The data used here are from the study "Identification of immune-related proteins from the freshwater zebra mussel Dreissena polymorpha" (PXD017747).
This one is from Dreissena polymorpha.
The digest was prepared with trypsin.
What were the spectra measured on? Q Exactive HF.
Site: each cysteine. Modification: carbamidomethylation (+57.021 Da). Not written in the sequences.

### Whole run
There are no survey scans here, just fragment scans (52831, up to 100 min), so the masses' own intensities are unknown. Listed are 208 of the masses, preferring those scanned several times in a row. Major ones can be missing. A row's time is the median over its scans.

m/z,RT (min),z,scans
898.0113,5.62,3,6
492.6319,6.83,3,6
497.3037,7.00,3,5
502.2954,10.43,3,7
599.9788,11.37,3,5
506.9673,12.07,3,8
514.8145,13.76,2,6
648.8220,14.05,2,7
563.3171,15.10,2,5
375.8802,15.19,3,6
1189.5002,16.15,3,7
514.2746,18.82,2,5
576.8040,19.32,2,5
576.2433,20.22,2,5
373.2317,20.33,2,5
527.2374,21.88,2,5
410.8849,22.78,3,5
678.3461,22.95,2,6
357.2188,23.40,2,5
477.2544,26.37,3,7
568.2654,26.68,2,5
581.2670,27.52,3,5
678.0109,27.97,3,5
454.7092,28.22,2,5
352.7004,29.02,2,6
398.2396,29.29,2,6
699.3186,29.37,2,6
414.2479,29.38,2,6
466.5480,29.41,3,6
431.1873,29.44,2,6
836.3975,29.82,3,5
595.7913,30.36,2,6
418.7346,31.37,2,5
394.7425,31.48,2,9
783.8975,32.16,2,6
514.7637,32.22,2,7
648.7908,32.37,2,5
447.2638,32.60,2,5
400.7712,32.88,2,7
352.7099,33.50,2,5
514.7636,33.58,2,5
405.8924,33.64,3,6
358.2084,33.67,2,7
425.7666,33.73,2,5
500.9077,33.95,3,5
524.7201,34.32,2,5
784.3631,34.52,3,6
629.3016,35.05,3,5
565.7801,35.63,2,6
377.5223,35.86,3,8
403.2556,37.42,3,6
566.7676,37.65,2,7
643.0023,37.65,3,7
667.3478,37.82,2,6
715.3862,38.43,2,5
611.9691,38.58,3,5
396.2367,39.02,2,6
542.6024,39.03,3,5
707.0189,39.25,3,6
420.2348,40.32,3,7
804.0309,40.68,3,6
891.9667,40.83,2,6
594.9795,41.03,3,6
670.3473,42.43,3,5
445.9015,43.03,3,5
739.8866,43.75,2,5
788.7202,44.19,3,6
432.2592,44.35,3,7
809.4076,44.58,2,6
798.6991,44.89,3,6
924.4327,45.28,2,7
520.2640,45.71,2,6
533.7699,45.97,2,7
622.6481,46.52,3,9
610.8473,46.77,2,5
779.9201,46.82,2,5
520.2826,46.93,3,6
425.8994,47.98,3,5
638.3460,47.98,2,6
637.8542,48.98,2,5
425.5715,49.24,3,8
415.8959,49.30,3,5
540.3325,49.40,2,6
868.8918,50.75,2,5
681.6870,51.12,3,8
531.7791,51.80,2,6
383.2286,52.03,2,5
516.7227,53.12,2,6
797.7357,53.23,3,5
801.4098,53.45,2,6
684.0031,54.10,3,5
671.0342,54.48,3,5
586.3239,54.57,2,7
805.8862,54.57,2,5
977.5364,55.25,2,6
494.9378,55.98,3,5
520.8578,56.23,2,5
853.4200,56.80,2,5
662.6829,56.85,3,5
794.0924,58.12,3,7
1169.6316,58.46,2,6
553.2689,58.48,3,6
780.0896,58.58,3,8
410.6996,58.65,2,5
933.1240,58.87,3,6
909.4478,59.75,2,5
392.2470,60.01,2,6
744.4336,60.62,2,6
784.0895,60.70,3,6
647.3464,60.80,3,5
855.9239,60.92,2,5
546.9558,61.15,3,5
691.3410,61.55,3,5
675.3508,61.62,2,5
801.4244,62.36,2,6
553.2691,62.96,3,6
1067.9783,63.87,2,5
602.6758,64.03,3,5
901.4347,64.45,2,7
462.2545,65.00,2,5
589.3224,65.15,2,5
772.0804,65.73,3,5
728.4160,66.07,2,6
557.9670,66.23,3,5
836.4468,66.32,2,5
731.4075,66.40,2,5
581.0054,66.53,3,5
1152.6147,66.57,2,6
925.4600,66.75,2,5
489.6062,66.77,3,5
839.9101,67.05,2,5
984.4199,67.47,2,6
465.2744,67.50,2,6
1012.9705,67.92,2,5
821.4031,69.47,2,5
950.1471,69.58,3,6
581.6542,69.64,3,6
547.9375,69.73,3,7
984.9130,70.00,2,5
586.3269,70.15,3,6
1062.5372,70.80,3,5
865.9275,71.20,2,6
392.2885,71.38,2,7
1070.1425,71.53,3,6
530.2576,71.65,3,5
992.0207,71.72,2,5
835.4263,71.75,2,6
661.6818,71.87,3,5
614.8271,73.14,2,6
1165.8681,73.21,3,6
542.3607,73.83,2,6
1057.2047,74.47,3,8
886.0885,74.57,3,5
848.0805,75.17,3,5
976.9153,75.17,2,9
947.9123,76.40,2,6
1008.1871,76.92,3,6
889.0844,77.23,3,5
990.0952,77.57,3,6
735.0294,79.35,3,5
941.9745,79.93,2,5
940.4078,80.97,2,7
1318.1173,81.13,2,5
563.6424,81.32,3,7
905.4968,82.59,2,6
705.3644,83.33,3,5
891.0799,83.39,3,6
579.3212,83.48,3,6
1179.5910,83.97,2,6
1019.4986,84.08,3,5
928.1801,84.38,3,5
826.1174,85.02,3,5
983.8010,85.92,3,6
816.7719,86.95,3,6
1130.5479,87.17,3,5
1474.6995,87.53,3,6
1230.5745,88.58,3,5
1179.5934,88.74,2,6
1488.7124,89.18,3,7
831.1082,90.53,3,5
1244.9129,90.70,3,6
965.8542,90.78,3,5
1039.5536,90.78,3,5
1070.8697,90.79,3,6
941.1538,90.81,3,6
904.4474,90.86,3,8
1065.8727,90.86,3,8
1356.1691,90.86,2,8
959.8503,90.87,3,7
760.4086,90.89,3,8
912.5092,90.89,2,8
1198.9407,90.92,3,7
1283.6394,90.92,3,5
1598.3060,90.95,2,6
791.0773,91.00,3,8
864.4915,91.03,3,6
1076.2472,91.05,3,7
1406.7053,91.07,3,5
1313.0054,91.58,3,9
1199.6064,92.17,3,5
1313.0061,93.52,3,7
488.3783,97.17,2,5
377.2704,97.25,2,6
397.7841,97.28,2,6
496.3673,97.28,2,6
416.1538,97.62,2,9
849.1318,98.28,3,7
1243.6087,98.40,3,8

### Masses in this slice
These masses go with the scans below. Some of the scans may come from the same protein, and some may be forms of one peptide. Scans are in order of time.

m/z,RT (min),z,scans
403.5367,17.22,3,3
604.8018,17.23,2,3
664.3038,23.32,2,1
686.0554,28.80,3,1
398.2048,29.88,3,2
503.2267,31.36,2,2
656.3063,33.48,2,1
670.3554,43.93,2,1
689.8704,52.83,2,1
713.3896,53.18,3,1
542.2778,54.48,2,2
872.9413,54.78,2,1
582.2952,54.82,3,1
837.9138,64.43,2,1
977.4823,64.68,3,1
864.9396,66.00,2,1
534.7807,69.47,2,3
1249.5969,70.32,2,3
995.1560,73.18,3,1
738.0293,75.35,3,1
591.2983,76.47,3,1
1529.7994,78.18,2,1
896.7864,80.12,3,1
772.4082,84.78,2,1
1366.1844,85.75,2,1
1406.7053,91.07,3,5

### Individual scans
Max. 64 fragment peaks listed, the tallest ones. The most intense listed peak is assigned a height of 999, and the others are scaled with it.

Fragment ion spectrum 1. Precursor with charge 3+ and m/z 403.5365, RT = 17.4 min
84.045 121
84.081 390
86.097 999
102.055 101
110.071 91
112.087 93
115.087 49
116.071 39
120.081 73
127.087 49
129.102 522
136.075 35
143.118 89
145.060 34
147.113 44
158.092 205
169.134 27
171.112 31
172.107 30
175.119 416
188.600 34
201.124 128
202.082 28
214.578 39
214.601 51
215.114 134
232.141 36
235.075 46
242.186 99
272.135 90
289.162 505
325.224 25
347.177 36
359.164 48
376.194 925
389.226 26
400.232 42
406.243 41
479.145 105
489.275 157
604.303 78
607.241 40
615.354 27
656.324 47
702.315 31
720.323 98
Shortlist: {"LKM[Oxidation]SEDLSGGR": 0.98}
Explained peaks: {"imm. E-H2O": 84.045, "imm. K-NH3": 84.081, "imm. L/I": 86.097, "imm. E": 102.055, "imm. R-NH3": 112.087, "internal-SG": 145.060, "y(1)-NH3": 158.092, "y(1)": 175.119, "y(4)²⁺": 188.600, "internal-LS": 201.124, "internal-SGG": 202.082, "y(2)-NH3": 215.114, "y(2)": 232.141, "internal-M[Oxidation]S": 235.075, "b(2)": 242.186, "y(3)-NH3": 272.135, "y(3)": 289.162, "b(3)-CH4SO": 325.224, "y(4)-NH3": 359.164, "y(4)": 376.194, "b(3)": 389.226, "internal-M[Oxidation]SED": 479.145, "y(5)": 489.275, "y(6)": 604.303, "b(6)-CH4SO": 656.324, "b(6)-H2O": 702.315, "b(6)": 720.323}

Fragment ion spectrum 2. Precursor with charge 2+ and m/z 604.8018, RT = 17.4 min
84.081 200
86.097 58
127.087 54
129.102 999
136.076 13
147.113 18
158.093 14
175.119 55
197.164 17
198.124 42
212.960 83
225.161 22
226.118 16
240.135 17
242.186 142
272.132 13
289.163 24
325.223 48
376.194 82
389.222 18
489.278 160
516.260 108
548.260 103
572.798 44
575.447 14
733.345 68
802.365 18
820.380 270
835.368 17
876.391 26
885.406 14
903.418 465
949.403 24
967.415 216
The same neutral mass as scan 1, at another charge and at about the same time. Recurring here: scan 1's b(2), b(3), y(1), y(3), y(4) and y(5).
Shortlist: {"LKM[Oxidation]SEDLSGGR": 0.99}
Explained peaks: {"imm. K-NH3": 84.081, "imm. L/I": 86.097, "y(1)-NH3": 158.093, "y(1)": 175.119, "b(2)-NH3": 225.161, "b(2)": 242.186, "y(3)-NH3": 272.132, "y(3)": 289.163, "b(3)-CH4SO": 325.223, "y(4)": 376.194, "b(3)": 389.222, "y(5)": 489.278, "y(10)-CH4SO²⁺": 516.260, "y(10)²⁺": 548.260, "precursor-CH4SO²⁺": 572.798, "y(7)": 733.345, "y(8)-H2O": 802.365, "y(8)": 820.380, "b(8)-NH3": 903.418, "y(9)-H2O": 949.403, "y(9)": 967.415}

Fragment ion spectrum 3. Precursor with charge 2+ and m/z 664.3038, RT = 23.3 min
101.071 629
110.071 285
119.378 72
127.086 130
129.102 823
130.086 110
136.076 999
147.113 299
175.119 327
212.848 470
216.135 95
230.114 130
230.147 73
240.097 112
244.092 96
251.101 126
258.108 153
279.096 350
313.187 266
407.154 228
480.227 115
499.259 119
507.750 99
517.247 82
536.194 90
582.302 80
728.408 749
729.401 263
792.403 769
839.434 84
Shortlist: {"YDQEPSKWM[Oxidation]K": 0.99}
Explained peaks: {"imm. Q": 101.071, "y(1)-H2O": 129.102, "y(1)-NH3": 130.086, "imm. Y": 136.076, "y(1)": 147.113, "y(2)-CH4SO": 230.147, "a(2)": 251.101, "b(2)": 279.096, "internal-PSK": 313.187, "b(3)": 407.154, "y(3)": 480.227, "b(4)": 536.194, "y(6)-CH4SO": 728.408, "y(6)": 792.403}

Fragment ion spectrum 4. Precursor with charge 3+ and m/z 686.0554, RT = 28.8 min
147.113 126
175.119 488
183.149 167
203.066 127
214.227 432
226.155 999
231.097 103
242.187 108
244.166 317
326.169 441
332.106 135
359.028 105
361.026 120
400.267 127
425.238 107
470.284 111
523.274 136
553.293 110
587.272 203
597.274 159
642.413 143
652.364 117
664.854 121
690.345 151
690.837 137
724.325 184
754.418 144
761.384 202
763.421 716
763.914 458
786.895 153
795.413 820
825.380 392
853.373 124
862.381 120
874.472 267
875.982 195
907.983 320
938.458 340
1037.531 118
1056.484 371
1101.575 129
Shortlist: {"IKPKPIDVQVITHHM[Oxidation]QR": 0.99}
Explained peaks: {"y(1)": 175.119, "b(2)": 242.187, "internal-PID": 326.169, "internal-PIDV": 425.238, "y(4)-CH4SO": 523.274, "y(4)": 587.272, "internal-PIDVQV": 652.364, "y(11)²⁺": 690.345, "y(5)": 724.325, "y(6)-CH4SO": 761.384, "y(13)-NH3²⁺": 786.895, "y(13)²⁺": 795.413, "y(6)": 825.380, "y(15)²⁺": 907.983, "y(7)": 938.458, "y(8)": 1037.531}

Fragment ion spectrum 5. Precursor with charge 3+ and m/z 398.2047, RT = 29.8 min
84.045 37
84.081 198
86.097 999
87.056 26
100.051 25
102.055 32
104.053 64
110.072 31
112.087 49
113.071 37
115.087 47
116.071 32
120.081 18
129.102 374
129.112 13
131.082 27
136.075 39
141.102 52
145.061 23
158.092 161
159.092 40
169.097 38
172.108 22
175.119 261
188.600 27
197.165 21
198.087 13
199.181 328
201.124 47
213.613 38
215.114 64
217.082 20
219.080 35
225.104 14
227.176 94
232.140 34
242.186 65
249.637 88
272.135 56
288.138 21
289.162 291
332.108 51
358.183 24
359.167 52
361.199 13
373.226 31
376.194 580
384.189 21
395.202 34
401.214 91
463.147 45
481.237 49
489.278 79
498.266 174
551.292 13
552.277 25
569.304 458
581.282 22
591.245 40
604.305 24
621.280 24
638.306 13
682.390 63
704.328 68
Against scan 1, the neutral mass is about 16.00 Da lighter. Recurring here: scan 1's b(2), y(1), y(2), y(3), y(4), y(4)²⁺, y(5) and y(6). Moved by the same mass: that scan's b(3) to 373.226, b(6) to 704.328.
Shortlist: {"LKMSEDLSGGR": 0.98}
Explained peaks: {"imm. E-H2O": 84.045, "imm. K-NH3": 84.081, "imm. L/I": 86.097, "imm. E": 102.055, "imm. M": 104.053, "imm. R-NH3": 112.087, "imm. R": 129.112, "internal-SG": 145.061, "y(1)-NH3": 158.092, "y(1)": 175.119, "y(4)²⁺": 188.600, "internal-LS": 201.124, "y(2)-NH3": 215.114, "internal-SE": 217.082, "internal-MS": 219.080, "y(2)": 232.140, "b(2)": 242.186, "y(3)-NH3": 272.135, "y(3)": 289.162, "internal-SED": 332.108, "y(4)-H2O": 358.183, "y(4)-NH3": 359.167, "b(3)": 373.226, "y(4)": 376.194, "internal-MSED": 463.147, "b(9)²⁺": 481.237, "y(5)": 489.278, "y(6)": 604.305, "b(6)": 704.328}

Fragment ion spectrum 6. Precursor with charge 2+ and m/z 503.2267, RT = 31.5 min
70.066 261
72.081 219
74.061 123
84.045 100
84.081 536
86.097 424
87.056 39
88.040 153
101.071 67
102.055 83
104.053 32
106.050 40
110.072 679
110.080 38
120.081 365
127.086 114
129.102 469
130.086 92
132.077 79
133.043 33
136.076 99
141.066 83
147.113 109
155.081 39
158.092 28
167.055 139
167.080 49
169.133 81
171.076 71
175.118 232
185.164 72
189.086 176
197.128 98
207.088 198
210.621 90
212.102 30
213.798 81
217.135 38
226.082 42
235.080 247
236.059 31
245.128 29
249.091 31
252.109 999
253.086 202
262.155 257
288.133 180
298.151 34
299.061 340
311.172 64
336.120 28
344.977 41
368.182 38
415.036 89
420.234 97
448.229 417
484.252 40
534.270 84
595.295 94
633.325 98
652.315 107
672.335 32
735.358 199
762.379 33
Shortlist: {"HNPVFGTM[Oxidation]S": 0.99}
Explained peaks: {"imm. P": 70.066, "imm. V": 72.081, "imm. T": 74.061, "imm. N": 87.056, "y(1)-H2O": 88.040, "imm. M": 104.053, "y(1)": 106.050, "imm. H": 110.072, "imm. F": 120.081, "internal-PV-CO": 169.133, "y(2)-CH4SO": 189.086, "internal-PV": 197.128, "internal-NP": 212.102, "b(2)-NH3": 235.080, "internal-TM[Oxidation]": 249.091, "b(2)": 252.109, "y(2)": 253.086, "b(5)²⁺": 298.151, "internal-NPV": 311.172, "y(3)-H2O": 336.120, "b(7)-H2O²⁺": 368.182, "a(4)": 420.234, "b(4)": 448.229, "b(5)": 595.295, "b(6)": 652.315, "b(7)-H2O": 735.358}

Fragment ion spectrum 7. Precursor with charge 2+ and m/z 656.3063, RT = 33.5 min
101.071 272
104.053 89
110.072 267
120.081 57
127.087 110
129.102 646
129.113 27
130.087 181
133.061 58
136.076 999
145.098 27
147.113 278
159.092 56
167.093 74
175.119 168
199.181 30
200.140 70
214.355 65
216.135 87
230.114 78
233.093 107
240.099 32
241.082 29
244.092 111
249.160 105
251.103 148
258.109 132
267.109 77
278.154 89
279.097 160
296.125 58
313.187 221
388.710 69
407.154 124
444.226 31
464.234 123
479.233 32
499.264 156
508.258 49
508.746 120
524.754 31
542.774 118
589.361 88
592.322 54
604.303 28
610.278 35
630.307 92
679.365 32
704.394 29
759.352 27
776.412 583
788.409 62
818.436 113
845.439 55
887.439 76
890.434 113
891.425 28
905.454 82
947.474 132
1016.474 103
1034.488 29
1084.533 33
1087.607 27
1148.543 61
Relative to scan 3, the neutral mass is about 16.00 Da lighter. Recurring here: scan 3's b(2), b(3) and y(1). Shifted by that mass: scan 3's y(3) to 464.234, y(6) to 776.412.
Shortlist: {"YDQEPSKWMK": 0.99}
Explained peaks: {"imm. Q": 101.071, "imm. M": 104.053, "y(1)-H2O": 129.102, "y(1)-NH3": 130.087, "imm. Y": 136.076, "y(1)": 147.113, "imm. W": 159.092, "internal-SK": 216.135, "internal-QE-CO": 230.114, "internal-QE-H2O": 240.099, "internal-DQ": 244.092, "a(2)": 251.103, "internal-QE": 258.109, "y(2)": 278.154, "b(2)": 279.097, "internal-PSK": 313.187, "y(6)²⁺": 388.710, "b(3)": 407.154, "y(7)-H2O²⁺": 444.226, "y(3)": 464.234, "internal-PSKW": 499.264, "y(8)-H2O²⁺": 508.258, "y(8)-NH3²⁺": 508.746, "y(4)": 592.322, "internal-PSKWM": 630.307, "y(5)": 679.365, "y(6)": 776.412, "y(7)-H2O": 887.439, "y(7)": 905.454, "y(8)-NH3": 1016.474, "y(9)": 1148.543}

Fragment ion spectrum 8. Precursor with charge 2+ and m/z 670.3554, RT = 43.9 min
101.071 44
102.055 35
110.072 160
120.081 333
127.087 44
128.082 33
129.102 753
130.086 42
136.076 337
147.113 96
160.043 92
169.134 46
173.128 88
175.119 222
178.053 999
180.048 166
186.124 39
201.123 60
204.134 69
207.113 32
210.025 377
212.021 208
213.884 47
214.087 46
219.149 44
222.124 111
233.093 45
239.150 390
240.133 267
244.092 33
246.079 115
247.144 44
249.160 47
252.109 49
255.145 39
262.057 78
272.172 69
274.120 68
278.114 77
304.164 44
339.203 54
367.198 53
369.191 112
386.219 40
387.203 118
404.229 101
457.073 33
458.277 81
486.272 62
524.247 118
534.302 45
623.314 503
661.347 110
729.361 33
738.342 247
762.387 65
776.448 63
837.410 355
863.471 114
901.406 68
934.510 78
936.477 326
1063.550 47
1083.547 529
Shortlist: {"QKFVVDVGYER": 0.99}
Explained peaks: {"a(1)": 101.071, "imm. E": 102.055, "imm. F": 120.081, "imm. Y": 136.076, "y(1)": 175.119, "internal-FV-CO": 219.149, "b(2)-H2O": 239.150, "b(2)-NH3": 240.133, "internal-FV": 247.144, "y(2)": 304.164, "b(3)-H2O": 386.219, "b(3)-NH3": 387.203, "b(3)": 404.229, "b(4)-NH3": 486.272, "y(4)": 524.247, "y(5)": 623.314, "precursor-H2O²⁺": 661.347, "y(6)": 738.342, "y(7)": 837.410, "y(8)": 936.477, "y(9)": 1083.547}

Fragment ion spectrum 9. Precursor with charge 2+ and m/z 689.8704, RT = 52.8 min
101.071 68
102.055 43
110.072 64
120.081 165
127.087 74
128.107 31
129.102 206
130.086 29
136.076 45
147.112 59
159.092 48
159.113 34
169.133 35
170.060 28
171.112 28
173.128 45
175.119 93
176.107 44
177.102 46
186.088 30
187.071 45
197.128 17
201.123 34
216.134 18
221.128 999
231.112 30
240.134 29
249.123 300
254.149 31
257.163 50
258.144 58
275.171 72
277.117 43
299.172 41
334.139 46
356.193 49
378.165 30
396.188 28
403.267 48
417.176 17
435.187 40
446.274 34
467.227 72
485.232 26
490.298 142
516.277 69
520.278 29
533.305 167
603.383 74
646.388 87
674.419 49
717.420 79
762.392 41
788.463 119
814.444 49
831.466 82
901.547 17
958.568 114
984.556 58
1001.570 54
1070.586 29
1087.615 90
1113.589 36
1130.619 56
Shortlist: {"TFEGLNAISK[Carbamyl]QK": 0.85, "something unlisted": 0.15}
Explained peaks: {"imm. Q": 101.071, "imm. E": 102.055, "imm. F": 120.081, "y(1)-H2O": 129.102, "y(1)-NH3": 130.086, "y(1)": 147.112, "internal-GL": 171.112, "internal-IS-CO": 173.128, "internal-NA": 186.088, "internal-EG": 187.071, "internal-IS": 201.123, "a(2)": 221.128, "b(2)-H2O": 231.112, "b(2)": 249.123, "y(2)-H2O": 257.163, "y(2)-NH3": 258.144, "y(2)": 275.171, "internal-FE": 277.117, "internal-LNA": 299.172, "internal-FEG": 334.139, "internal-GLNA": 356.193, "b(3)": 378.165, "b(4)-H2O": 417.176, "b(4)": 435.187, "y(3)": 446.274, "y(4)-NH3": 516.277, "y(4)": 533.305, "y(5)": 646.388, "y(6)": 717.420, "y(7)-NH3": 814.444, "y(7)": 831.466, "y(9)-NH3": 984.556, "y(9)": 1001.570, "y(10)-NH3": 1113.589, "y(10)": 1130.619}

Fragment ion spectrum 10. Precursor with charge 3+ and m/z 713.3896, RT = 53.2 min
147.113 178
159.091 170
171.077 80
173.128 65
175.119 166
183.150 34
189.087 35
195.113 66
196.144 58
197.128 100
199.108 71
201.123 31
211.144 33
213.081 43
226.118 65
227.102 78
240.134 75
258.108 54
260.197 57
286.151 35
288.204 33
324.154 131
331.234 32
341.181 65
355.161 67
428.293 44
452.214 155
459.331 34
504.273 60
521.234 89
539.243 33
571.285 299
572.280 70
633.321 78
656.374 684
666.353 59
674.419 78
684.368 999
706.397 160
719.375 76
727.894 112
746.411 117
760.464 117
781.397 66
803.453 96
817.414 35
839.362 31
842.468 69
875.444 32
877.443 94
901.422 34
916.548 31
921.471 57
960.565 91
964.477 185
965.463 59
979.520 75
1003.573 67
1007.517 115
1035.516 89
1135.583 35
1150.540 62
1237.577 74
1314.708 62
Shortlist: {"EREVGIPPEQSLETAK[Carbamyl]AIK": 0.70, "something unlisted": 0.30}
Explained peaks: {"y(1)": 147.113, "y(2)": 260.197, "b(2)": 286.151, "internal-PPE": 324.154, "y(3)": 331.234, "internal-PEQ": 355.161, "internal-PPEQ": 452.214, "internal-PPEQS": 539.243, "b(5)": 571.285, "a(6)": 656.374, "b(6)-H2O": 666.353, "y(6)": 674.419, "b(6)": 684.368, "y(13)-NH3²⁺": 719.375, "y(13)²⁺": 727.894, "y(7)": 803.453, "y(8)": 916.548, "a(9)": 979.520, "y(9)": 1003.573, "b(9)": 1007.517, "b(10)": 1135.583}

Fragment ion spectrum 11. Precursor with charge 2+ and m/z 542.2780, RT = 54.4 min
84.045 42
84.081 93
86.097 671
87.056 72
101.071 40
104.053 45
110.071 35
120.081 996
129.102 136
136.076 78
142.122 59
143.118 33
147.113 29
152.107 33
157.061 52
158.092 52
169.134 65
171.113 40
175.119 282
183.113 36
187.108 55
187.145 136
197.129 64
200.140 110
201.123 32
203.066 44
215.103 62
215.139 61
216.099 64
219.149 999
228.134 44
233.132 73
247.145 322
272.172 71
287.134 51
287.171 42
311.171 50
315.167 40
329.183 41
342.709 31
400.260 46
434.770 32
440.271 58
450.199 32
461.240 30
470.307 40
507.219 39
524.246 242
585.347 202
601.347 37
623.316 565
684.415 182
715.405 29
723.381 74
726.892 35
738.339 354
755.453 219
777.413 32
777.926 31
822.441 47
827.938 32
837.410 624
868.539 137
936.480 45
Relative to scan 8, this peptide measures about 256.15 Da lighter. The peaks in common include that scan's y(1), y(4), y(5), y(6), y(7) and y(8).
Shortlist: {"FVVDVGYER": 0.99}
Explained peaks: {"imm. E-H2O": 84.045, "imm. F": 120.081, "imm. Y": 136.076, "y(1)-NH3": 158.092, "y(1)": 175.119, "internal-VD-CO": 187.108, "internal-VD": 215.103, "a(2)": 219.149, "b(2)": 247.145, "y(2)-NH3": 287.134, "y(3)-NH3": 450.199, "b(4)": 461.240, "y(4)-NH3": 507.219, "y(4)": 524.246, "y(5)": 623.316, "y(6)": 738.339, "y(7)": 837.410, "y(8)": 936.480}

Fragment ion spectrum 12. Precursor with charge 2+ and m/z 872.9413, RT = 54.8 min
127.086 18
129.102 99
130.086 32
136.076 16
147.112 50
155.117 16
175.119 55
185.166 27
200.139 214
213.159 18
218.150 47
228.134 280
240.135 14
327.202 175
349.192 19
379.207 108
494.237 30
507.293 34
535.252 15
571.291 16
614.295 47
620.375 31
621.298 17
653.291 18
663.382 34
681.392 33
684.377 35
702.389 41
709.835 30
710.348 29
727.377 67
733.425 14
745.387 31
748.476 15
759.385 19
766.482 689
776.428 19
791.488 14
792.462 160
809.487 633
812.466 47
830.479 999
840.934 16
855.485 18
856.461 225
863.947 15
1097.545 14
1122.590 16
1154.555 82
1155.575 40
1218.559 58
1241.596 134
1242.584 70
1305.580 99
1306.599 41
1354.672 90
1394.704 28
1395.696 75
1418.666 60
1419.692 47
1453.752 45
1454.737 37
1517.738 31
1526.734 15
Shortlist: {"NIVLSGGSTM[Oxidation]FKDFGR": 0.90}
Explained peaks: {"y(1)": 175.119, "a(2)": 200.139, "b(2)": 228.134, "b(3)": 327.202, "y(3)": 379.207, "y(4)": 494.237, "y(12)-CH4SO²⁺": 621.298, "y(12)²⁺": 653.291, "y(13)²⁺": 709.835, "y(14)-CH4SO²⁺": 727.377, "y(14)²⁺": 759.385, "precursor-CH4SO²⁺": 840.934, "precursor-H2O²⁺": 863.947, "y(11)-CH4SO": 1154.555, "y(11)": 1218.559, "y(12)-CH4SO": 1241.596, "y(12)": 1305.580, "y(13)-CH4SO": 1354.672, "y(13)": 1418.666, "y(14)": 1517.738}

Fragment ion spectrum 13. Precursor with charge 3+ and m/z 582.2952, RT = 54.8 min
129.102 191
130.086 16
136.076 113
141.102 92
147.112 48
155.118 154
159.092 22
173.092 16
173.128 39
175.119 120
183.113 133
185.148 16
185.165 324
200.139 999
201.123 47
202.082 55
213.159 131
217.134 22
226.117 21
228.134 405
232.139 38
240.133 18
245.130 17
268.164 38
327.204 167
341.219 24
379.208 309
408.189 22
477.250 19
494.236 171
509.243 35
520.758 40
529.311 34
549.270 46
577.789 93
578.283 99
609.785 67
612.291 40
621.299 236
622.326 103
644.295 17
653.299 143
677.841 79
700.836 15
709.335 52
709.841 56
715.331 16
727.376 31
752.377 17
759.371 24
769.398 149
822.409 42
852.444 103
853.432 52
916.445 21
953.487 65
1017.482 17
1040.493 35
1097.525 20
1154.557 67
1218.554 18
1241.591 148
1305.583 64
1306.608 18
The same neutral mass as scan 12, in a different charge state and at about the same time. Shared peaks include that scan's y(1), y(3), y(4), y(11), y(12), y(12)²⁺, y(13)²⁺ and y(14)²⁺.
Shortlist: {"NIVLSGGSTM[Oxidation]FKDFGR": 0.99}
Explained peaks: {"internal-LS-CO": 173.128, "y(1)": 175.119, "internal-LS-H2O": 183.113, "internal-IV-CO": 185.165, "a(2)": 200.139, "internal-LS": 201.123, "internal-SGG": 202.082, "internal-IV": 213.159, "b(2)": 228.134, "y(2)": 232.139, "b(3)": 327.204, "y(3)": 379.208, "y(4)": 494.236, "y(8)²⁺": 509.243, "y(11)²⁺": 609.785, "y(12)-CH4SO²⁺": 621.299, "y(5)": 622.326, "y(12)-H2O²⁺": 644.295, "y(12)²⁺": 653.299, "y(13)-CH4SO²⁺": 677.841, "y(13)-H2O²⁺": 700.836, "y(13)²⁺": 709.841, "y(14)-CH4SO²⁺": 727.376, "y(6)-NH3": 752.377, "y(14)²⁺": 759.371, "y(6)": 769.398, "y(7)": 916.445, "y(8)-CH4SO": 953.487, "y(8)": 1017.482, "y(11)-CH4SO": 1154.557, "y(11)": 1218.554, "y(12)-CH4SO": 1241.591, "y(12)": 1305.583}

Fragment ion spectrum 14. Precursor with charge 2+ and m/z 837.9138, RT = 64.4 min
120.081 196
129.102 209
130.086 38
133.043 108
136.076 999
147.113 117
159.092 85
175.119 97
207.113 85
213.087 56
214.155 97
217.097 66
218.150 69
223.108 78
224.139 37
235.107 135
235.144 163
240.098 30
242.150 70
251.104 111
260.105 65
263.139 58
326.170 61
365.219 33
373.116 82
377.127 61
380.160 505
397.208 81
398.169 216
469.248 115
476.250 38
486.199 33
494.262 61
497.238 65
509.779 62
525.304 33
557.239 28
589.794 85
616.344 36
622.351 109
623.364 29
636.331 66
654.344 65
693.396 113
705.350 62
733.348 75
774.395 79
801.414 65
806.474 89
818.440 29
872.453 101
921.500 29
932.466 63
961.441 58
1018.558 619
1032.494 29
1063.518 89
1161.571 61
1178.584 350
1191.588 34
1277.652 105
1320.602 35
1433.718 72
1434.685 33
Shortlist: {"FSYVCPDIAKEFAK": 0.99}
Explained peaks: {"imm. F": 120.081, "y(1)-H2O": 129.102, "y(1)-NH3": 130.086, "imm. C(cam)": 133.043, "imm. Y": 136.076, "y(1)": 147.113, "a(2)": 207.113, "internal-PD": 213.087, "b(2)-H2O": 217.097, "y(2)": 218.150, "internal-SY-CO": 223.108, "b(2)": 235.107, "internal-YV-CO": 235.144, "internal-SY": 251.104, "internal-VC": 260.105, "internal-YV": 263.139, "internal-PDI": 326.170, "y(3)": 365.219, "internal-CPD": 373.116, "b(3)-H2O": 380.160, "internal-PDIA": 397.208, "b(3)": 398.169, "y(4)-H2O": 476.250, "internal-CPDI": 486.199, "y(4)": 494.262, "b(4)": 497.238, "y(9)²⁺": 509.779, "internal-PDIAK": 525.304, "y(10)²⁺": 589.794, "y(5)": 622.351, "internal-PDIAKE": 654.344, "y(6)": 693.396, "y(7)": 806.474, "y(8)": 921.500, "y(9)": 1018.558, "y(10)-NH3": 1161.571, "y(10)": 1178.584, "y(11)": 1277.652}

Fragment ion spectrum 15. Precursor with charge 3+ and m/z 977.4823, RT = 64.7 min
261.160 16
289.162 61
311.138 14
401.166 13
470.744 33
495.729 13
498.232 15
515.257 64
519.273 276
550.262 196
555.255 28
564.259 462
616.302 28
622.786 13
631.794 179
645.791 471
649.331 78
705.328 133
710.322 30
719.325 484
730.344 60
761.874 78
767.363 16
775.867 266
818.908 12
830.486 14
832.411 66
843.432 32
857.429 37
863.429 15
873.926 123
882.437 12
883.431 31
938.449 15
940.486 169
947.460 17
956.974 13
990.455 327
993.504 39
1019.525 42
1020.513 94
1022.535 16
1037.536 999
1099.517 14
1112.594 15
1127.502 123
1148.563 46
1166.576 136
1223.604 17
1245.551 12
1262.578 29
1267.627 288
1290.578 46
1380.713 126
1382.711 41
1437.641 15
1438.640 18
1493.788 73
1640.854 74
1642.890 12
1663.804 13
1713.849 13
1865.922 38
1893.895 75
Shortlist: {"YLRSEPEDHYFLLTEPPLNTPENR": 0.99}
Explained peaks: {"internal-FL": 261.160, "y(2)": 289.162, "internal-YF": 311.138, "y(8)²⁺": 470.744, "b(8)²⁺": 495.729, "y(4)-NH3": 498.232, "y(4)": 515.257, "y(9)²⁺": 519.273, "b(9)-H2O²⁺": 555.255, "b(9)²⁺": 564.259, "y(5)": 616.302, "b(10)²⁺": 645.791, "b(5)": 649.331, "b(11)-H2O²⁺": 710.322, "b(11)²⁺": 719.325, "y(6)": 730.344, "b(12)²⁺": 775.867, "b(13)²⁺": 832.411, "y(7)": 843.432, "b(14)-H2O²⁺": 873.926, "b(15)-H2O²⁺": 938.449, "y(8)": 940.486, "b(15)²⁺": 947.460, "b(8)": 990.455, "y(9)-H2O": 1019.525, "y(9)-NH3": 1020.513, "y(9)": 1037.536, "a(9)": 1099.517, "b(9)": 1127.502, "y(10)-H2O": 1148.563, "y(10)": 1166.576, "a(10)": 1262.578, "y(11)": 1267.627, "b(10)": 1290.578, "y(12)": 1380.713, "b(11)": 1437.641, "b(11) iso1": 1438.640, "y(13)": 1493.788, "y(14)": 1640.854, "b(13)": 1663.804, "b(15)": 1893.895}

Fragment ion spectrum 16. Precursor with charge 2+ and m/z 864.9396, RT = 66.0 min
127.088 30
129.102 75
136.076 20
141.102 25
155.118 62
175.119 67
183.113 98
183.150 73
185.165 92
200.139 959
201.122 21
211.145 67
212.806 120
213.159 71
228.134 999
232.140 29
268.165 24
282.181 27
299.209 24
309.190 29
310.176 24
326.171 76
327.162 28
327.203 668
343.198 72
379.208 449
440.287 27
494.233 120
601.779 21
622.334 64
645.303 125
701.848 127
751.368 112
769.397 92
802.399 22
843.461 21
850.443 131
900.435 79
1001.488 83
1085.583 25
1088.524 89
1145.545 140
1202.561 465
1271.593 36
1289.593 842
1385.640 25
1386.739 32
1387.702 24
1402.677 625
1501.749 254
Against scan 13, this peptide measures about 16.00 Da lighter. Recurring here: scan 13's b(2), b(3), y(1), y(2), y(3), y(4), y(5) and y(6). Moved by the same mass, divided by the ion's charge: scan 13's y(7) to 900.435, y(8) to 1001.488, y(11) to 1202.561, y(11)²⁺ to 601.779, y(12) to 1289.593.
Shortlist: {"NIVLSGGSTMFKDFGR": 0.99}
Explained peaks: {"y(1)": 175.119, "internal-LS-H2O": 183.113, "internal-IV-CO": 185.165, "a(2)": 200.139, "internal-LS": 201.122, "internal-IV": 213.159, "b(2)": 228.134, "y(2)": 232.140, "a(3)": 299.209, "b(3)-H2O": 309.190, "b(3)-NH3": 310.176, "b(3)": 327.203, "y(3)": 379.208, "b(4)": 440.287, "y(4)": 494.233, "y(11)²⁺": 601.779, "y(5)": 622.334, "y(12)²⁺": 645.303, "y(13)²⁺": 701.848, "y(14)²⁺": 751.368, "y(6)": 769.397, "y(7)": 900.435, "y(8)": 1001.488, "y(9)": 1088.524, "y(10)": 1145.545, "y(11)": 1202.561, "y(12)-H2O": 1271.593, "y(12)": 1289.593, "y(13)-NH3": 1385.640, "y(13)": 1402.677, "y(14)": 1501.749}

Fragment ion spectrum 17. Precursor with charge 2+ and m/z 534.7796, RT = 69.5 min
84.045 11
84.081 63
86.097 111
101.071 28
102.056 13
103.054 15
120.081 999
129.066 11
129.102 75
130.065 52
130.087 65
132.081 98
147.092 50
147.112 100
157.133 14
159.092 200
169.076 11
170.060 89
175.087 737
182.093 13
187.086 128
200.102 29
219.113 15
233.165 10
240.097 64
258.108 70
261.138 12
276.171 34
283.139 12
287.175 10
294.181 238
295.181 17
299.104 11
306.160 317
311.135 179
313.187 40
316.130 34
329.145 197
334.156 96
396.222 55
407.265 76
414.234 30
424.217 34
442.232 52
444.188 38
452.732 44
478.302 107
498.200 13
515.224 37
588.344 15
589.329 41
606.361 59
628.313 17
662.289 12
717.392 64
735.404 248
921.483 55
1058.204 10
Shortlist: {"FWEQAIFK": 0.99}
Explained peaks: {"imm. E-H2O": 84.045, "imm. K-NH3": 84.081, "imm. L/I": 86.097, "imm. Q": 101.071, "imm. E": 102.056, "imm. F": 120.081, "y(1)-H2O": 129.102, "y(1)-NH3": 130.087, "y(1)": 147.112, "imm. W": 159.092, "internal-QA": 200.102, "internal-EQ-H2O": 240.097, "internal-EQ": 258.108, "y(2)-H2O": 276.171, "y(2)": 294.181, "a(2)": 306.160, "internal-EQA-H2O": 311.135, "internal-QAI": 313.187, "internal-WE": 316.130, "internal-EQA": 329.145, "b(2)": 334.156, "y(3)": 407.265, "internal-EQAI": 442.232, "internal-WEQ": 444.188, "y(7)-NH3²⁺": 452.732, "y(4)": 478.302, "internal-WEQA": 515.224, "y(5)-NH3": 589.329, "y(5)": 606.361, "b(5)": 662.289, "y(6)-H2O": 717.392, "y(6)": 735.404, "y(7)": 921.483}

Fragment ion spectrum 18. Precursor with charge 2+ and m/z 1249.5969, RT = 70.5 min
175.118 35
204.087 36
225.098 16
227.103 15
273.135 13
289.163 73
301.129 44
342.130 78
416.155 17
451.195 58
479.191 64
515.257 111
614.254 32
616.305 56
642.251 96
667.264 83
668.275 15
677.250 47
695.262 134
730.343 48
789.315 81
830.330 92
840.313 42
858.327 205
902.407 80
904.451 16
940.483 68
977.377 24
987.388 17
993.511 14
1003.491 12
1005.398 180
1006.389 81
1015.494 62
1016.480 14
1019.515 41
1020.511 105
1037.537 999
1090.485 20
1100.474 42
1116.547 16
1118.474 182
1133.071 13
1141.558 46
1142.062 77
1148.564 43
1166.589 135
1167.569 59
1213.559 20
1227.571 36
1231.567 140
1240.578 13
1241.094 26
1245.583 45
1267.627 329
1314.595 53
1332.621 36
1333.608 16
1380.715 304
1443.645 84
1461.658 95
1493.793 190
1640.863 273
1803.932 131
Against scan 15, this peptide measures about 432.25 Da lighter. Recurring here: that scan's y(6), y(8), y(9), y(10), y(11), y(12), y(13) and y(14). Moved by the same mass: scan 15's b(9) to 695.262 (b(6) here), b(10) to 858.327 (b(7) here), b(11) to 1005.398 (b(8) here), b(13) to 1231.567 (b(10) here), b(15) to 1461.658 (b(12) here).
Shortlist: {"SEPEDHYFLLTEPPLNTPENR": 0.99}
Explained peaks: {"y(1)": 175.118, "internal-EP": 227.103, "internal-HY-CO": 273.135, "y(2)": 289.163, "internal-HY": 301.129, "internal-PED": 342.130, "internal-DHY": 416.155, "internal-PEDH": 479.191, "y(4)": 515.257, "y(5)": 616.305, "internal-PEDHY": 642.251, "a(6)": 667.264, "b(6)-H2O": 677.250, "b(6)": 695.262, "y(6)": 730.343, "internal-PEDHYF": 789.315, "a(7)": 830.330, "b(7)-H2O": 840.313, "b(7)": 858.327, "y(8)": 940.483, "b(8)-H2O": 987.388, "b(8)": 1005.398, "y(9)-H2O": 1019.515, "y(9)-NH3": 1020.511, "y(9)": 1037.537, "a(9)": 1090.485, "b(9)-H2O": 1100.474, "b(9)": 1118.474, "y(19)²⁺": 1141.558, "y(19)²⁺ iso1": 1142.062, "y(10)-H2O": 1148.564, "y(10)": 1166.589, "b(10)-H2O": 1213.559, "b(10)": 1231.567, "precursor-H2O²⁺": 1240.578, "precursor-NH3²⁺": 1241.094, "y(11)": 1267.627, "b(11)-H2O": 1314.595, "b(11)": 1332.621, "y(12)": 1380.715, "b(12)-H2O": 1443.645, "b(12)": 1461.658, "y(13)": 1493.793, "y(14)": 1640.863, "y(15)": 1803.932}

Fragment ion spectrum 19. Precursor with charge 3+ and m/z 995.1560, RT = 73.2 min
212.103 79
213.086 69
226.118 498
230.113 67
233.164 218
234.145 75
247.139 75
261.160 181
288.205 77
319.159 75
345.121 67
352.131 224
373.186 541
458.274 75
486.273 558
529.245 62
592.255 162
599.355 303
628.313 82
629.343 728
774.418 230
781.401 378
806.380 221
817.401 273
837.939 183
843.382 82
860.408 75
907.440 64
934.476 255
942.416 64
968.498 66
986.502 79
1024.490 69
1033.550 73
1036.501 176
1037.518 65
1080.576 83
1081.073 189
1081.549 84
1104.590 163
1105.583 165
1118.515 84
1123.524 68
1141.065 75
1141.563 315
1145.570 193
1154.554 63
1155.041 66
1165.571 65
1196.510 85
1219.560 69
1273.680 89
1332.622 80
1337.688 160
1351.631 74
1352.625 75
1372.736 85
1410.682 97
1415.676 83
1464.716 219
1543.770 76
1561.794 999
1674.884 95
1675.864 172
Shortlist: {"MGYAGNTEPQFIIPSCIAVKETASVGDK": 0.90}
Explained peaks: {"y(3)": 319.159, "internal-PSC": 345.121, "b(3)": 352.131, "internal-PQF": 373.186, "internal-PQFI": 486.273, "internal-PSCIA": 529.245, "internal-PQFII": 599.355, "internal-PSCIAV": 628.313, "y(15)²⁺": 781.401, "y(8)": 806.380, "y(16)²⁺": 837.939, "y(9)": 934.476, "y(10)": 1033.550, "y(20)²⁺": 1080.576, "y(20)²⁺ iso1": 1081.073, "y(11)": 1104.590, "b(21)-NH3²⁺": 1145.570, "b(11)": 1196.510, "b(27)-NH3²⁺": 1410.682, "y(14)": 1464.716, "y(15)-H2O": 1543.770, "y(15)": 1561.794, "y(16)": 1674.884}

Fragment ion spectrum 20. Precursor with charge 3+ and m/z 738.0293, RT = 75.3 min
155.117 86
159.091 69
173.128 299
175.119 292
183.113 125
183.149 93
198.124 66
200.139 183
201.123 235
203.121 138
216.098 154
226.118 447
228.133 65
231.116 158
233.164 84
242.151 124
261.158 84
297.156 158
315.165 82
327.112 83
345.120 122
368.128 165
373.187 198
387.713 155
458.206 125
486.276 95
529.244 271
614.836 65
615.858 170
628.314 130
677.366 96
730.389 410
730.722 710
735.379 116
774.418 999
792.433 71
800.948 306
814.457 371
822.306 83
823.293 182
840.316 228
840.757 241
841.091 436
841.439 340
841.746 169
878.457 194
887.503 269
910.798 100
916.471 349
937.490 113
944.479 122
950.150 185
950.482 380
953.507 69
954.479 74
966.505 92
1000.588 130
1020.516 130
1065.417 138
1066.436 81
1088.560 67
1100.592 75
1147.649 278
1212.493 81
Shortlist: {"M[Oxidation]GYAGNTEPQFIIPSCIAVK": 0.90}
Explained peaks: {"internal-PSC-H2O": 327.112, "internal-PSC": 345.120, "b(3)": 368.128, "internal-PQF": 373.187, "y(7)²⁺": 387.713, "internal-IPSC": 458.206, "internal-PSCIA": 529.244, "internal-PSCIAV": 628.314, "y(6)": 677.366, "y(7)": 774.418, "b(8)-H2O": 822.306, "b(8)-NH3": 823.293, "b(8)": 840.316, "y(16)-H2O²⁺": 878.457, "y(8)": 887.503, "y(9)": 1000.588, "y(10)": 1147.649, "b(11)": 1212.493}

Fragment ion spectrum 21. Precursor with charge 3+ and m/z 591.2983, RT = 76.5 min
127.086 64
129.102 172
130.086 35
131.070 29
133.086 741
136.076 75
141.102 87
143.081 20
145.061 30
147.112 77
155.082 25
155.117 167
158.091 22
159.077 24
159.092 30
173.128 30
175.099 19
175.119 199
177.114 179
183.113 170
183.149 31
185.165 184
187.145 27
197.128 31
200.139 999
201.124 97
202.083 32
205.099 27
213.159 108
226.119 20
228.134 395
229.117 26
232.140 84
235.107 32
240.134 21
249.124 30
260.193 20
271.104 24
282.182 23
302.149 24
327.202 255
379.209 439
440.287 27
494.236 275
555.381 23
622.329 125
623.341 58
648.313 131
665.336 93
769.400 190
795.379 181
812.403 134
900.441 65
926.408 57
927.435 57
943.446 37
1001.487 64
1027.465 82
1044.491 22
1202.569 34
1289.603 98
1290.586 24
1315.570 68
Relative to scan 16, the neutral mass is about 43.01 Da heavier. Shared peaks include scan 16's b(2), b(3), b(4), y(1), y(2), y(3) and y(4). Moved by the same mass: scan 16's y(5) to 665.336, y(6) to 812.403, y(7) to 943.446, y(8) to 1044.491.
Shortlist: {"NIVLSGGSTMFK[Carbamyl]DFGR": 0.90}
Explained peaks: {"internal-SG": 145.061, "y(1)-NH3": 158.091, "internal-LS-CO": 173.128, "y(1)": 175.119, "internal-LS-H2O": 183.113, "internal-IV-CO": 185.165, "a(2)": 200.139, "internal-LS": 201.124, "internal-SGG": 202.083, "internal-IV": 213.159, "b(2)": 228.134, "y(2)": 232.140, "b(3)": 327.202, "y(3)": 379.209, "b(4)": 440.287, "y(4)": 494.236, "y(5)-NH3": 648.313, "y(5)": 665.336, "y(6)-NH3": 795.379, "y(6)": 812.403, "y(7)": 943.446, "y(8)-NH3": 1027.465, "y(8)": 1044.491, "y(12)-NH3": 1315.570}

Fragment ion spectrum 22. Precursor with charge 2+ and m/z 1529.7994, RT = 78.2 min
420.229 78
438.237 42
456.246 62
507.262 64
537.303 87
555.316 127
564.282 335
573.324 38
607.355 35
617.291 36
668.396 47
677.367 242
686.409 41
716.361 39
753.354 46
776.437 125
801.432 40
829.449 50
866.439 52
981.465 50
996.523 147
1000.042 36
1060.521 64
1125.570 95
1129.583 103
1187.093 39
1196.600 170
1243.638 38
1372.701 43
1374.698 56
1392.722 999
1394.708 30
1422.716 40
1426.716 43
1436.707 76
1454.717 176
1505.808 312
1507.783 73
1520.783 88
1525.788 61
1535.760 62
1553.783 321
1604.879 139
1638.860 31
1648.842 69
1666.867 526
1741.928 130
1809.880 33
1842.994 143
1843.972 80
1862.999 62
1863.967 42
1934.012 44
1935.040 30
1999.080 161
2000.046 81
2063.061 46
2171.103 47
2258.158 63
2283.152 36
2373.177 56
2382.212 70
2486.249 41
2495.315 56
Shortlist: {"TLTGTVIDSGDGVTHVIPVAEGYVIGSCIK": 0.99}
Explained peaks: {"y(3)": 420.229, "b(5)-H2O": 456.246, "y(4)": 507.262, "b(6)-H2O": 555.316, "y(5)": 564.282, "b(6)": 573.324, "internal-PVAEGY": 617.291, "b(7)-H2O": 668.396, "y(6)": 677.367, "b(7)": 686.409, "y(7)": 776.437, "b(8)": 801.432, "y(9)": 996.523, "y(19)²⁺": 1000.042, "b(11)": 1060.521, "y(10)": 1125.570, "y(22)²⁺": 1129.583, "y(23)²⁺": 1187.093, "y(11)": 1196.600, "y(24)²⁺": 1243.638, "y(13)-H2O": 1374.698, "y(13)": 1392.722, "y(28)²⁺": 1422.716, "a(15)": 1426.716, "b(15)-H2O": 1436.707, "b(15)": 1454.717, "y(14)": 1505.808, "precursor-H2O²⁺": 1520.783, "a(16)": 1525.788, "b(16)-H2O": 1535.760, "b(16)": 1553.783, "y(15)": 1604.879, "b(17)-H2O": 1648.842, "b(17)": 1666.867, "y(16)": 1741.928, "y(17)": 1842.994, "b(19)": 1862.999, "b(20)": 1934.012, "y(19)": 1999.080, "b(21)": 2063.061, "y(21)": 2171.103, "y(22)": 2258.158, "b(23)": 2283.152, "y(23)": 2373.177, "b(24)": 2382.212, "y(24)": 2486.249, "b(25)": 2495.315}

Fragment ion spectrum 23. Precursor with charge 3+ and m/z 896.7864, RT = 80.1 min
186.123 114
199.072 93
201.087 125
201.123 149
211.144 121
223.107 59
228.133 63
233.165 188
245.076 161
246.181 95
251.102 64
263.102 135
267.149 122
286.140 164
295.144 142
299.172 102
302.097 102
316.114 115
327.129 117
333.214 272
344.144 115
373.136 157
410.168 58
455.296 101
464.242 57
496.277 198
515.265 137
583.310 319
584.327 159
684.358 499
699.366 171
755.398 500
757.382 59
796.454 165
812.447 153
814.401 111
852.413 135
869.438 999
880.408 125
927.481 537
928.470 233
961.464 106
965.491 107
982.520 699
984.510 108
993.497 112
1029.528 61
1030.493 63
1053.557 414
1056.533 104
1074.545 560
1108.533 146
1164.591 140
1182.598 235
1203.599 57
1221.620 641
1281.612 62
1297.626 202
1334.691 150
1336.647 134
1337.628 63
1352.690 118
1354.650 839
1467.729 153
Shortlist: {"LGKGVEDLDFFIGDEALNATSYSVK": 0.99}
Explained peaks: {"internal-GK": 186.123, "internal-EA": 201.087, "internal-SY-CO": 223.107, "internal-LN": 228.133, "internal-ED": 245.076, "y(2)": 246.181, "internal-SY": 251.102, "internal-DF": 263.102, "internal-FF-CO": 267.149, "internal-GVE": 286.140, "internal-FF": 295.144, "internal-ALN": 299.172, "internal-GDE": 302.097, "internal-DEA": 316.114, "y(3)": 333.214, "internal-VED": 344.144, "internal-GDEA": 373.136, "internal-DFF": 410.168, "b(5)": 455.296, "b(9)²⁺": 464.242, "y(4)": 496.277, "y(5)": 583.310, "y(6)": 684.358, "b(7)": 699.366, "y(7)": 755.398, "b(8)": 812.447, "y(8)-NH3": 852.413, "y(8)": 869.438, "b(9)": 927.481, "y(9)-NH3": 965.491, "y(9)": 982.520, "y(10)": 1053.557, "b(10)-H2O": 1056.533, "b(10)": 1074.545, "y(20)-H2O²⁺": 1108.533, "y(11)-H2O": 1164.591, "y(11)": 1182.598, "b(11)-H2O": 1203.599, "b(11)": 1221.620, "y(12)": 1297.626, "b(12)": 1334.691, "y(13)-H2O": 1336.647, "y(13)-NH3": 1337.628, "y(13)": 1354.650, "y(14)": 1467.729}

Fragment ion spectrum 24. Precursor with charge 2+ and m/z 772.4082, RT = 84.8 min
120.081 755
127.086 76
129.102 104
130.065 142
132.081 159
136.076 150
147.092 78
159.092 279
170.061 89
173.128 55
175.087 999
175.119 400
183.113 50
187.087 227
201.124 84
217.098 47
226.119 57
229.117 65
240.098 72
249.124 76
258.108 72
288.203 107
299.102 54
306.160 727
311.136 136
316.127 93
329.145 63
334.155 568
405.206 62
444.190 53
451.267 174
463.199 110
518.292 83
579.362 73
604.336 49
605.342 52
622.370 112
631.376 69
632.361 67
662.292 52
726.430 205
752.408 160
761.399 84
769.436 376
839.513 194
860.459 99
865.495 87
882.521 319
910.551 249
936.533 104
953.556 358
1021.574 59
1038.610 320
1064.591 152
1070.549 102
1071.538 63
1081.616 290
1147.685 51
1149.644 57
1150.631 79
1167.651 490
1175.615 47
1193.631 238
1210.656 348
Compared with scan 17, the neutral mass is about 475.26 Da heavier. Shared peaks include that scan's b(2) and b(5). Shifted by that mass: that scan's y(1) to 622.370 (y(4) here), y(2) to 769.436 (y(5) here), y(3) to 882.521 (y(6) here), y(4) to 953.556 (y(7) here), y(5) to 1081.616 (y(8) here).
Shortlist: {"FWEQAIFK[Carbamyl]YLR": 0.90}
Explained peaks: {"imm. F": 120.081, "imm. Y": 136.076, "imm. W": 159.092, "y(1)": 175.119, "internal-EQ-H2O": 240.098, "internal-EQ": 258.108, "y(2)": 288.203, "a(2)": 306.160, "internal-EQA-H2O": 311.136, "internal-WE": 316.127, "internal-EQA": 329.145, "b(2)": 334.155, "internal-WEQ": 444.190, "y(3)": 451.267, "b(3)": 463.199, "y(4)-NH3": 605.342, "y(4)": 622.370, "b(5)": 662.292, "y(5)-NH3": 752.408, "y(5)": 769.436, "y(6)-NH3": 865.495, "y(6)": 882.521, "y(7)-NH3": 936.533, "y(7)": 953.556, "y(8)-NH3": 1064.591, "y(8)": 1081.616, "y(9)-NH3": 1193.631, "y(9)": 1210.656}

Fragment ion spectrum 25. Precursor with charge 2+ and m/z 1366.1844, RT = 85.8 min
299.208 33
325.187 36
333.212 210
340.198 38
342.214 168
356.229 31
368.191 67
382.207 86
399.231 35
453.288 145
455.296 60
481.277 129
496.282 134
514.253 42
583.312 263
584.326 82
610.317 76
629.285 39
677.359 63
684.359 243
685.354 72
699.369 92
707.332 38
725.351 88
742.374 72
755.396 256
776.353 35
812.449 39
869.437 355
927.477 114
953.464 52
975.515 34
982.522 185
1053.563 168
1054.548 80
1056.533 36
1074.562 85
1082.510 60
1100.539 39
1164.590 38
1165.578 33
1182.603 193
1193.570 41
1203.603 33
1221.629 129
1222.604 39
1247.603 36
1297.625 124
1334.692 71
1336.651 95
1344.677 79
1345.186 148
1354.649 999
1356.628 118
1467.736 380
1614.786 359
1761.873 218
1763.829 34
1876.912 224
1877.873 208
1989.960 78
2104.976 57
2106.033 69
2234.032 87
Relative to scan 23, this peptide measures about 43.02 Da heavier. The peaks in common include scan 23's y(7), y(8), y(9), y(10), y(11), y(12), y(13) and y(14). Moved by the same mass: scan 23's b(7) to 742.374.
Shortlist: {"LGK[Carbamyl]GVEDLDFFIGDEALNATSYSVK": 0.90}
Explained peaks: {"b(3)-NH3": 325.187, "y(3)": 333.212, "b(3)": 342.214, "b(4)-NH3": 382.207, "b(4)": 399.231, "b(5)-NH3": 481.277, "y(4)": 496.282, "y(5)": 583.312, "b(6)-NH3": 610.317, "y(6)": 684.359, "b(7)-NH3": 725.351, "b(7)": 742.374, "y(7)": 755.396, "y(8)": 869.437, "b(9)-NH3": 953.464, "y(9)": 982.522, "y(10)": 1053.563, "b(10)-NH3": 1100.539, "y(11)-H2O": 1164.590, "y(11)-NH3": 1165.578, "y(11)": 1182.603, "b(11)-NH3": 1247.603, "y(12)": 1297.625, "y(13)-H2O": 1336.651, "y(13)": 1354.649, "y(14)": 1467.736, "y(15)": 1614.786, "y(16)": 1761.873, "y(17)": 1876.912, "y(18)": 1989.960, "y(19)": 2104.976, "y(20)": 2234.032}

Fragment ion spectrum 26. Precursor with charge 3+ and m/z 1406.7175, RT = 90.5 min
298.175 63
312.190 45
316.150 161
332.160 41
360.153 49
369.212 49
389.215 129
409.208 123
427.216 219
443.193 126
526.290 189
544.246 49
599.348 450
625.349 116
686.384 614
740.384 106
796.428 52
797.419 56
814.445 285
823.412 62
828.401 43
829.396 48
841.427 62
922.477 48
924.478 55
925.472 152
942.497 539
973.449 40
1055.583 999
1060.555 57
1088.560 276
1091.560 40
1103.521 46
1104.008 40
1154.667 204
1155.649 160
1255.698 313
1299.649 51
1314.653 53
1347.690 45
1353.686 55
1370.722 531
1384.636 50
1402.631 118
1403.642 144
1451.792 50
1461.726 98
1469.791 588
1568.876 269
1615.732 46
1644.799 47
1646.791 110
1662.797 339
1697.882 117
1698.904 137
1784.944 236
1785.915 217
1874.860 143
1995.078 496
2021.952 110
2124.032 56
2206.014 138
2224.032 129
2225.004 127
Shortlist: {"FLGPEIFFHPEFSNPDFTTPISEVVDTVIQQSPIDVR": 0.90}
Explained peaks: {"internal-PIS": 298.175, "internal-TPI": 312.190, "internal-SEV": 316.150, "internal-PDF": 360.153, "y(3)": 389.215, "internal-PISE": 427.216, "internal-PISEV": 526.290, "y(5)": 599.348, "y(6)": 686.384, "y(7)-H2O": 796.428, "y(7)-NH3": 797.419, "y(7)": 814.445, "y(8)-H2O": 924.478, "y(8)-NH3": 925.472, "y(8)": 942.497, "y(9)": 1055.583, "b(9)": 1088.560, "b(19)-H2O²⁺": 1103.521, "b(19)-NH3²⁺": 1104.008, "y(10)": 1154.667, "y(11)": 1255.698, "b(11)": 1314.653, "y(12)-NH3": 1353.686, "y(12)": 1370.722, "y(13)-H2O": 1451.792, "b(12)": 1461.726, "y(13)": 1469.791, "y(14)": 1568.876, "b(14)-H2O": 1644.799, "b(14)": 1662.797, "y(15)": 1697.882, "y(16)": 1784.944, "b(16)": 1874.860, "y(18)": 1995.078, "b(17)": 2021.952, "b(19)-H2O": 2206.014, "b(19)": 2224.032}

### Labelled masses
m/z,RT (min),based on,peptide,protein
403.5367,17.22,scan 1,LKM[Oxidation]SEDLSGGR,Actin-related protein 3 (A0A9D4C722)
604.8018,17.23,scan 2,LKM[Oxidation]SEDLSGGR,Actin-related protein 3 (A0A9D4C722)
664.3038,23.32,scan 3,YDQEPSKWM[Oxidation]K,Actin-related protein 3 (A0A9D4C722)
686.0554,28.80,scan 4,IKPKPIDVQVITHHM[Oxidation]QR,Actin-related protein 3 (A0A9D4C722)
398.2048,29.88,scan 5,LKMSEDLSGGR,Actin-related protein 3 (A0A9D4C722)
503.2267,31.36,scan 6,HNPVFGTM[Oxidation]S,Actin-related protein 3 (A0A9D4C722)
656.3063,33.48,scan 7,YDQEPSKWMK,Actin-related protein 3 (A0A9D4C722)
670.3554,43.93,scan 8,QKFVVDVGYER,Actin-related protein 3 (A0A9D4C722)
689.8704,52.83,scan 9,TFEGLNAISK[Carbamyl]QK,Actin-related protein 3 (A0A9D4C722)
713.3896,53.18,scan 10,EREVGIPPEQSLETAK[Carbamyl]AIK (uncertain),"Actin-related protein 3 (A0A9D4C722), if the peptide is right"
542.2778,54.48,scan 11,FVVDVGYER,Actin-related protein 3 (A0A9D4C722)
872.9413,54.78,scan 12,NIVLSGGSTM[Oxidation]FKDFGR,Actin-related protein 3 (A0A9D4C722)
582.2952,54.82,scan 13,NIVLSGGSTM[Oxidation]FKDFGR,Actin-related protein 3 (A0A9D4C722)
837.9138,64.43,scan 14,FSYVCPDIAKEFAK,Actin-related protein 3 (A0A9D4C722)
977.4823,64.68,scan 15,YLRSEPEDHYFLLTEPPLNTPENR,Actin-related protein 3 (A0A9D4C722)
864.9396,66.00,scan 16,NIVLSGGSTMFKDFGR,Actin-related protein 3 (A0A9D4C722)
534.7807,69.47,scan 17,FWEQAIFK,Actin-related protein 3 (A0A9D4C722)
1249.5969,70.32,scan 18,SEPEDHYFLLTEPPLNTPENR,Actin-related protein 3 (A0A9D4C722)
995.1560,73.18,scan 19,MGYAGNTEPQFIIPSCIAVKETASVGDK,Actin-related protein 3 (A0A9D4C722)
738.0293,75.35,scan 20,M[Oxidation]GYAGNTEPQFIIPSCIAVK,Actin-related protein 3 (A0A9D4C722)
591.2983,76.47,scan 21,NIVLSGGSTMFK[Carbamyl]DFGR,Actin-related protein 3 (A0A9D4C722)
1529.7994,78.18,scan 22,TLTGTVIDSGDGVTHVIPVAEGYVIGSCIK,Actin-related protein 3 (A0A9D4C722)
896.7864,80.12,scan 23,LGKGVEDLDFFIGDEALNATSYSVK,Actin-related protein 3 (A0A9D4C722)
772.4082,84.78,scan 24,FWEQAIFK[Carbamyl]YLR,Actin-related protein 3 (A0A9D4C722)
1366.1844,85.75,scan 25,LGK[Carbamyl]GVEDLDFFIGDEALNATSYSVK,Actin-related protein 3 (A0A9D4C722)
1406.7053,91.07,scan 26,FLGPEIFFHPEFSNPDFTTPISEVVDTVIQQSPIDVR,Actin-related protein 3 (A0A9D4C722)

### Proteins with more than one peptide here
- Scans 1, 2, 3, 4, 5, 6, 7, 8, 9, 11, 12, 13, 14, 15, 16, 17, 18, 19, 20, 21, 22, 23, 24, 25 and 26: 18 peptides of Actin-related protein 3 (DPMN_061012, A0A9D4C722). These scans cover residues 19-46, 51-75, 92-123, 162-191, 231-312, 318-333, 347-374 and 410-418 of its 418 residues. Scan 10 may belong here too.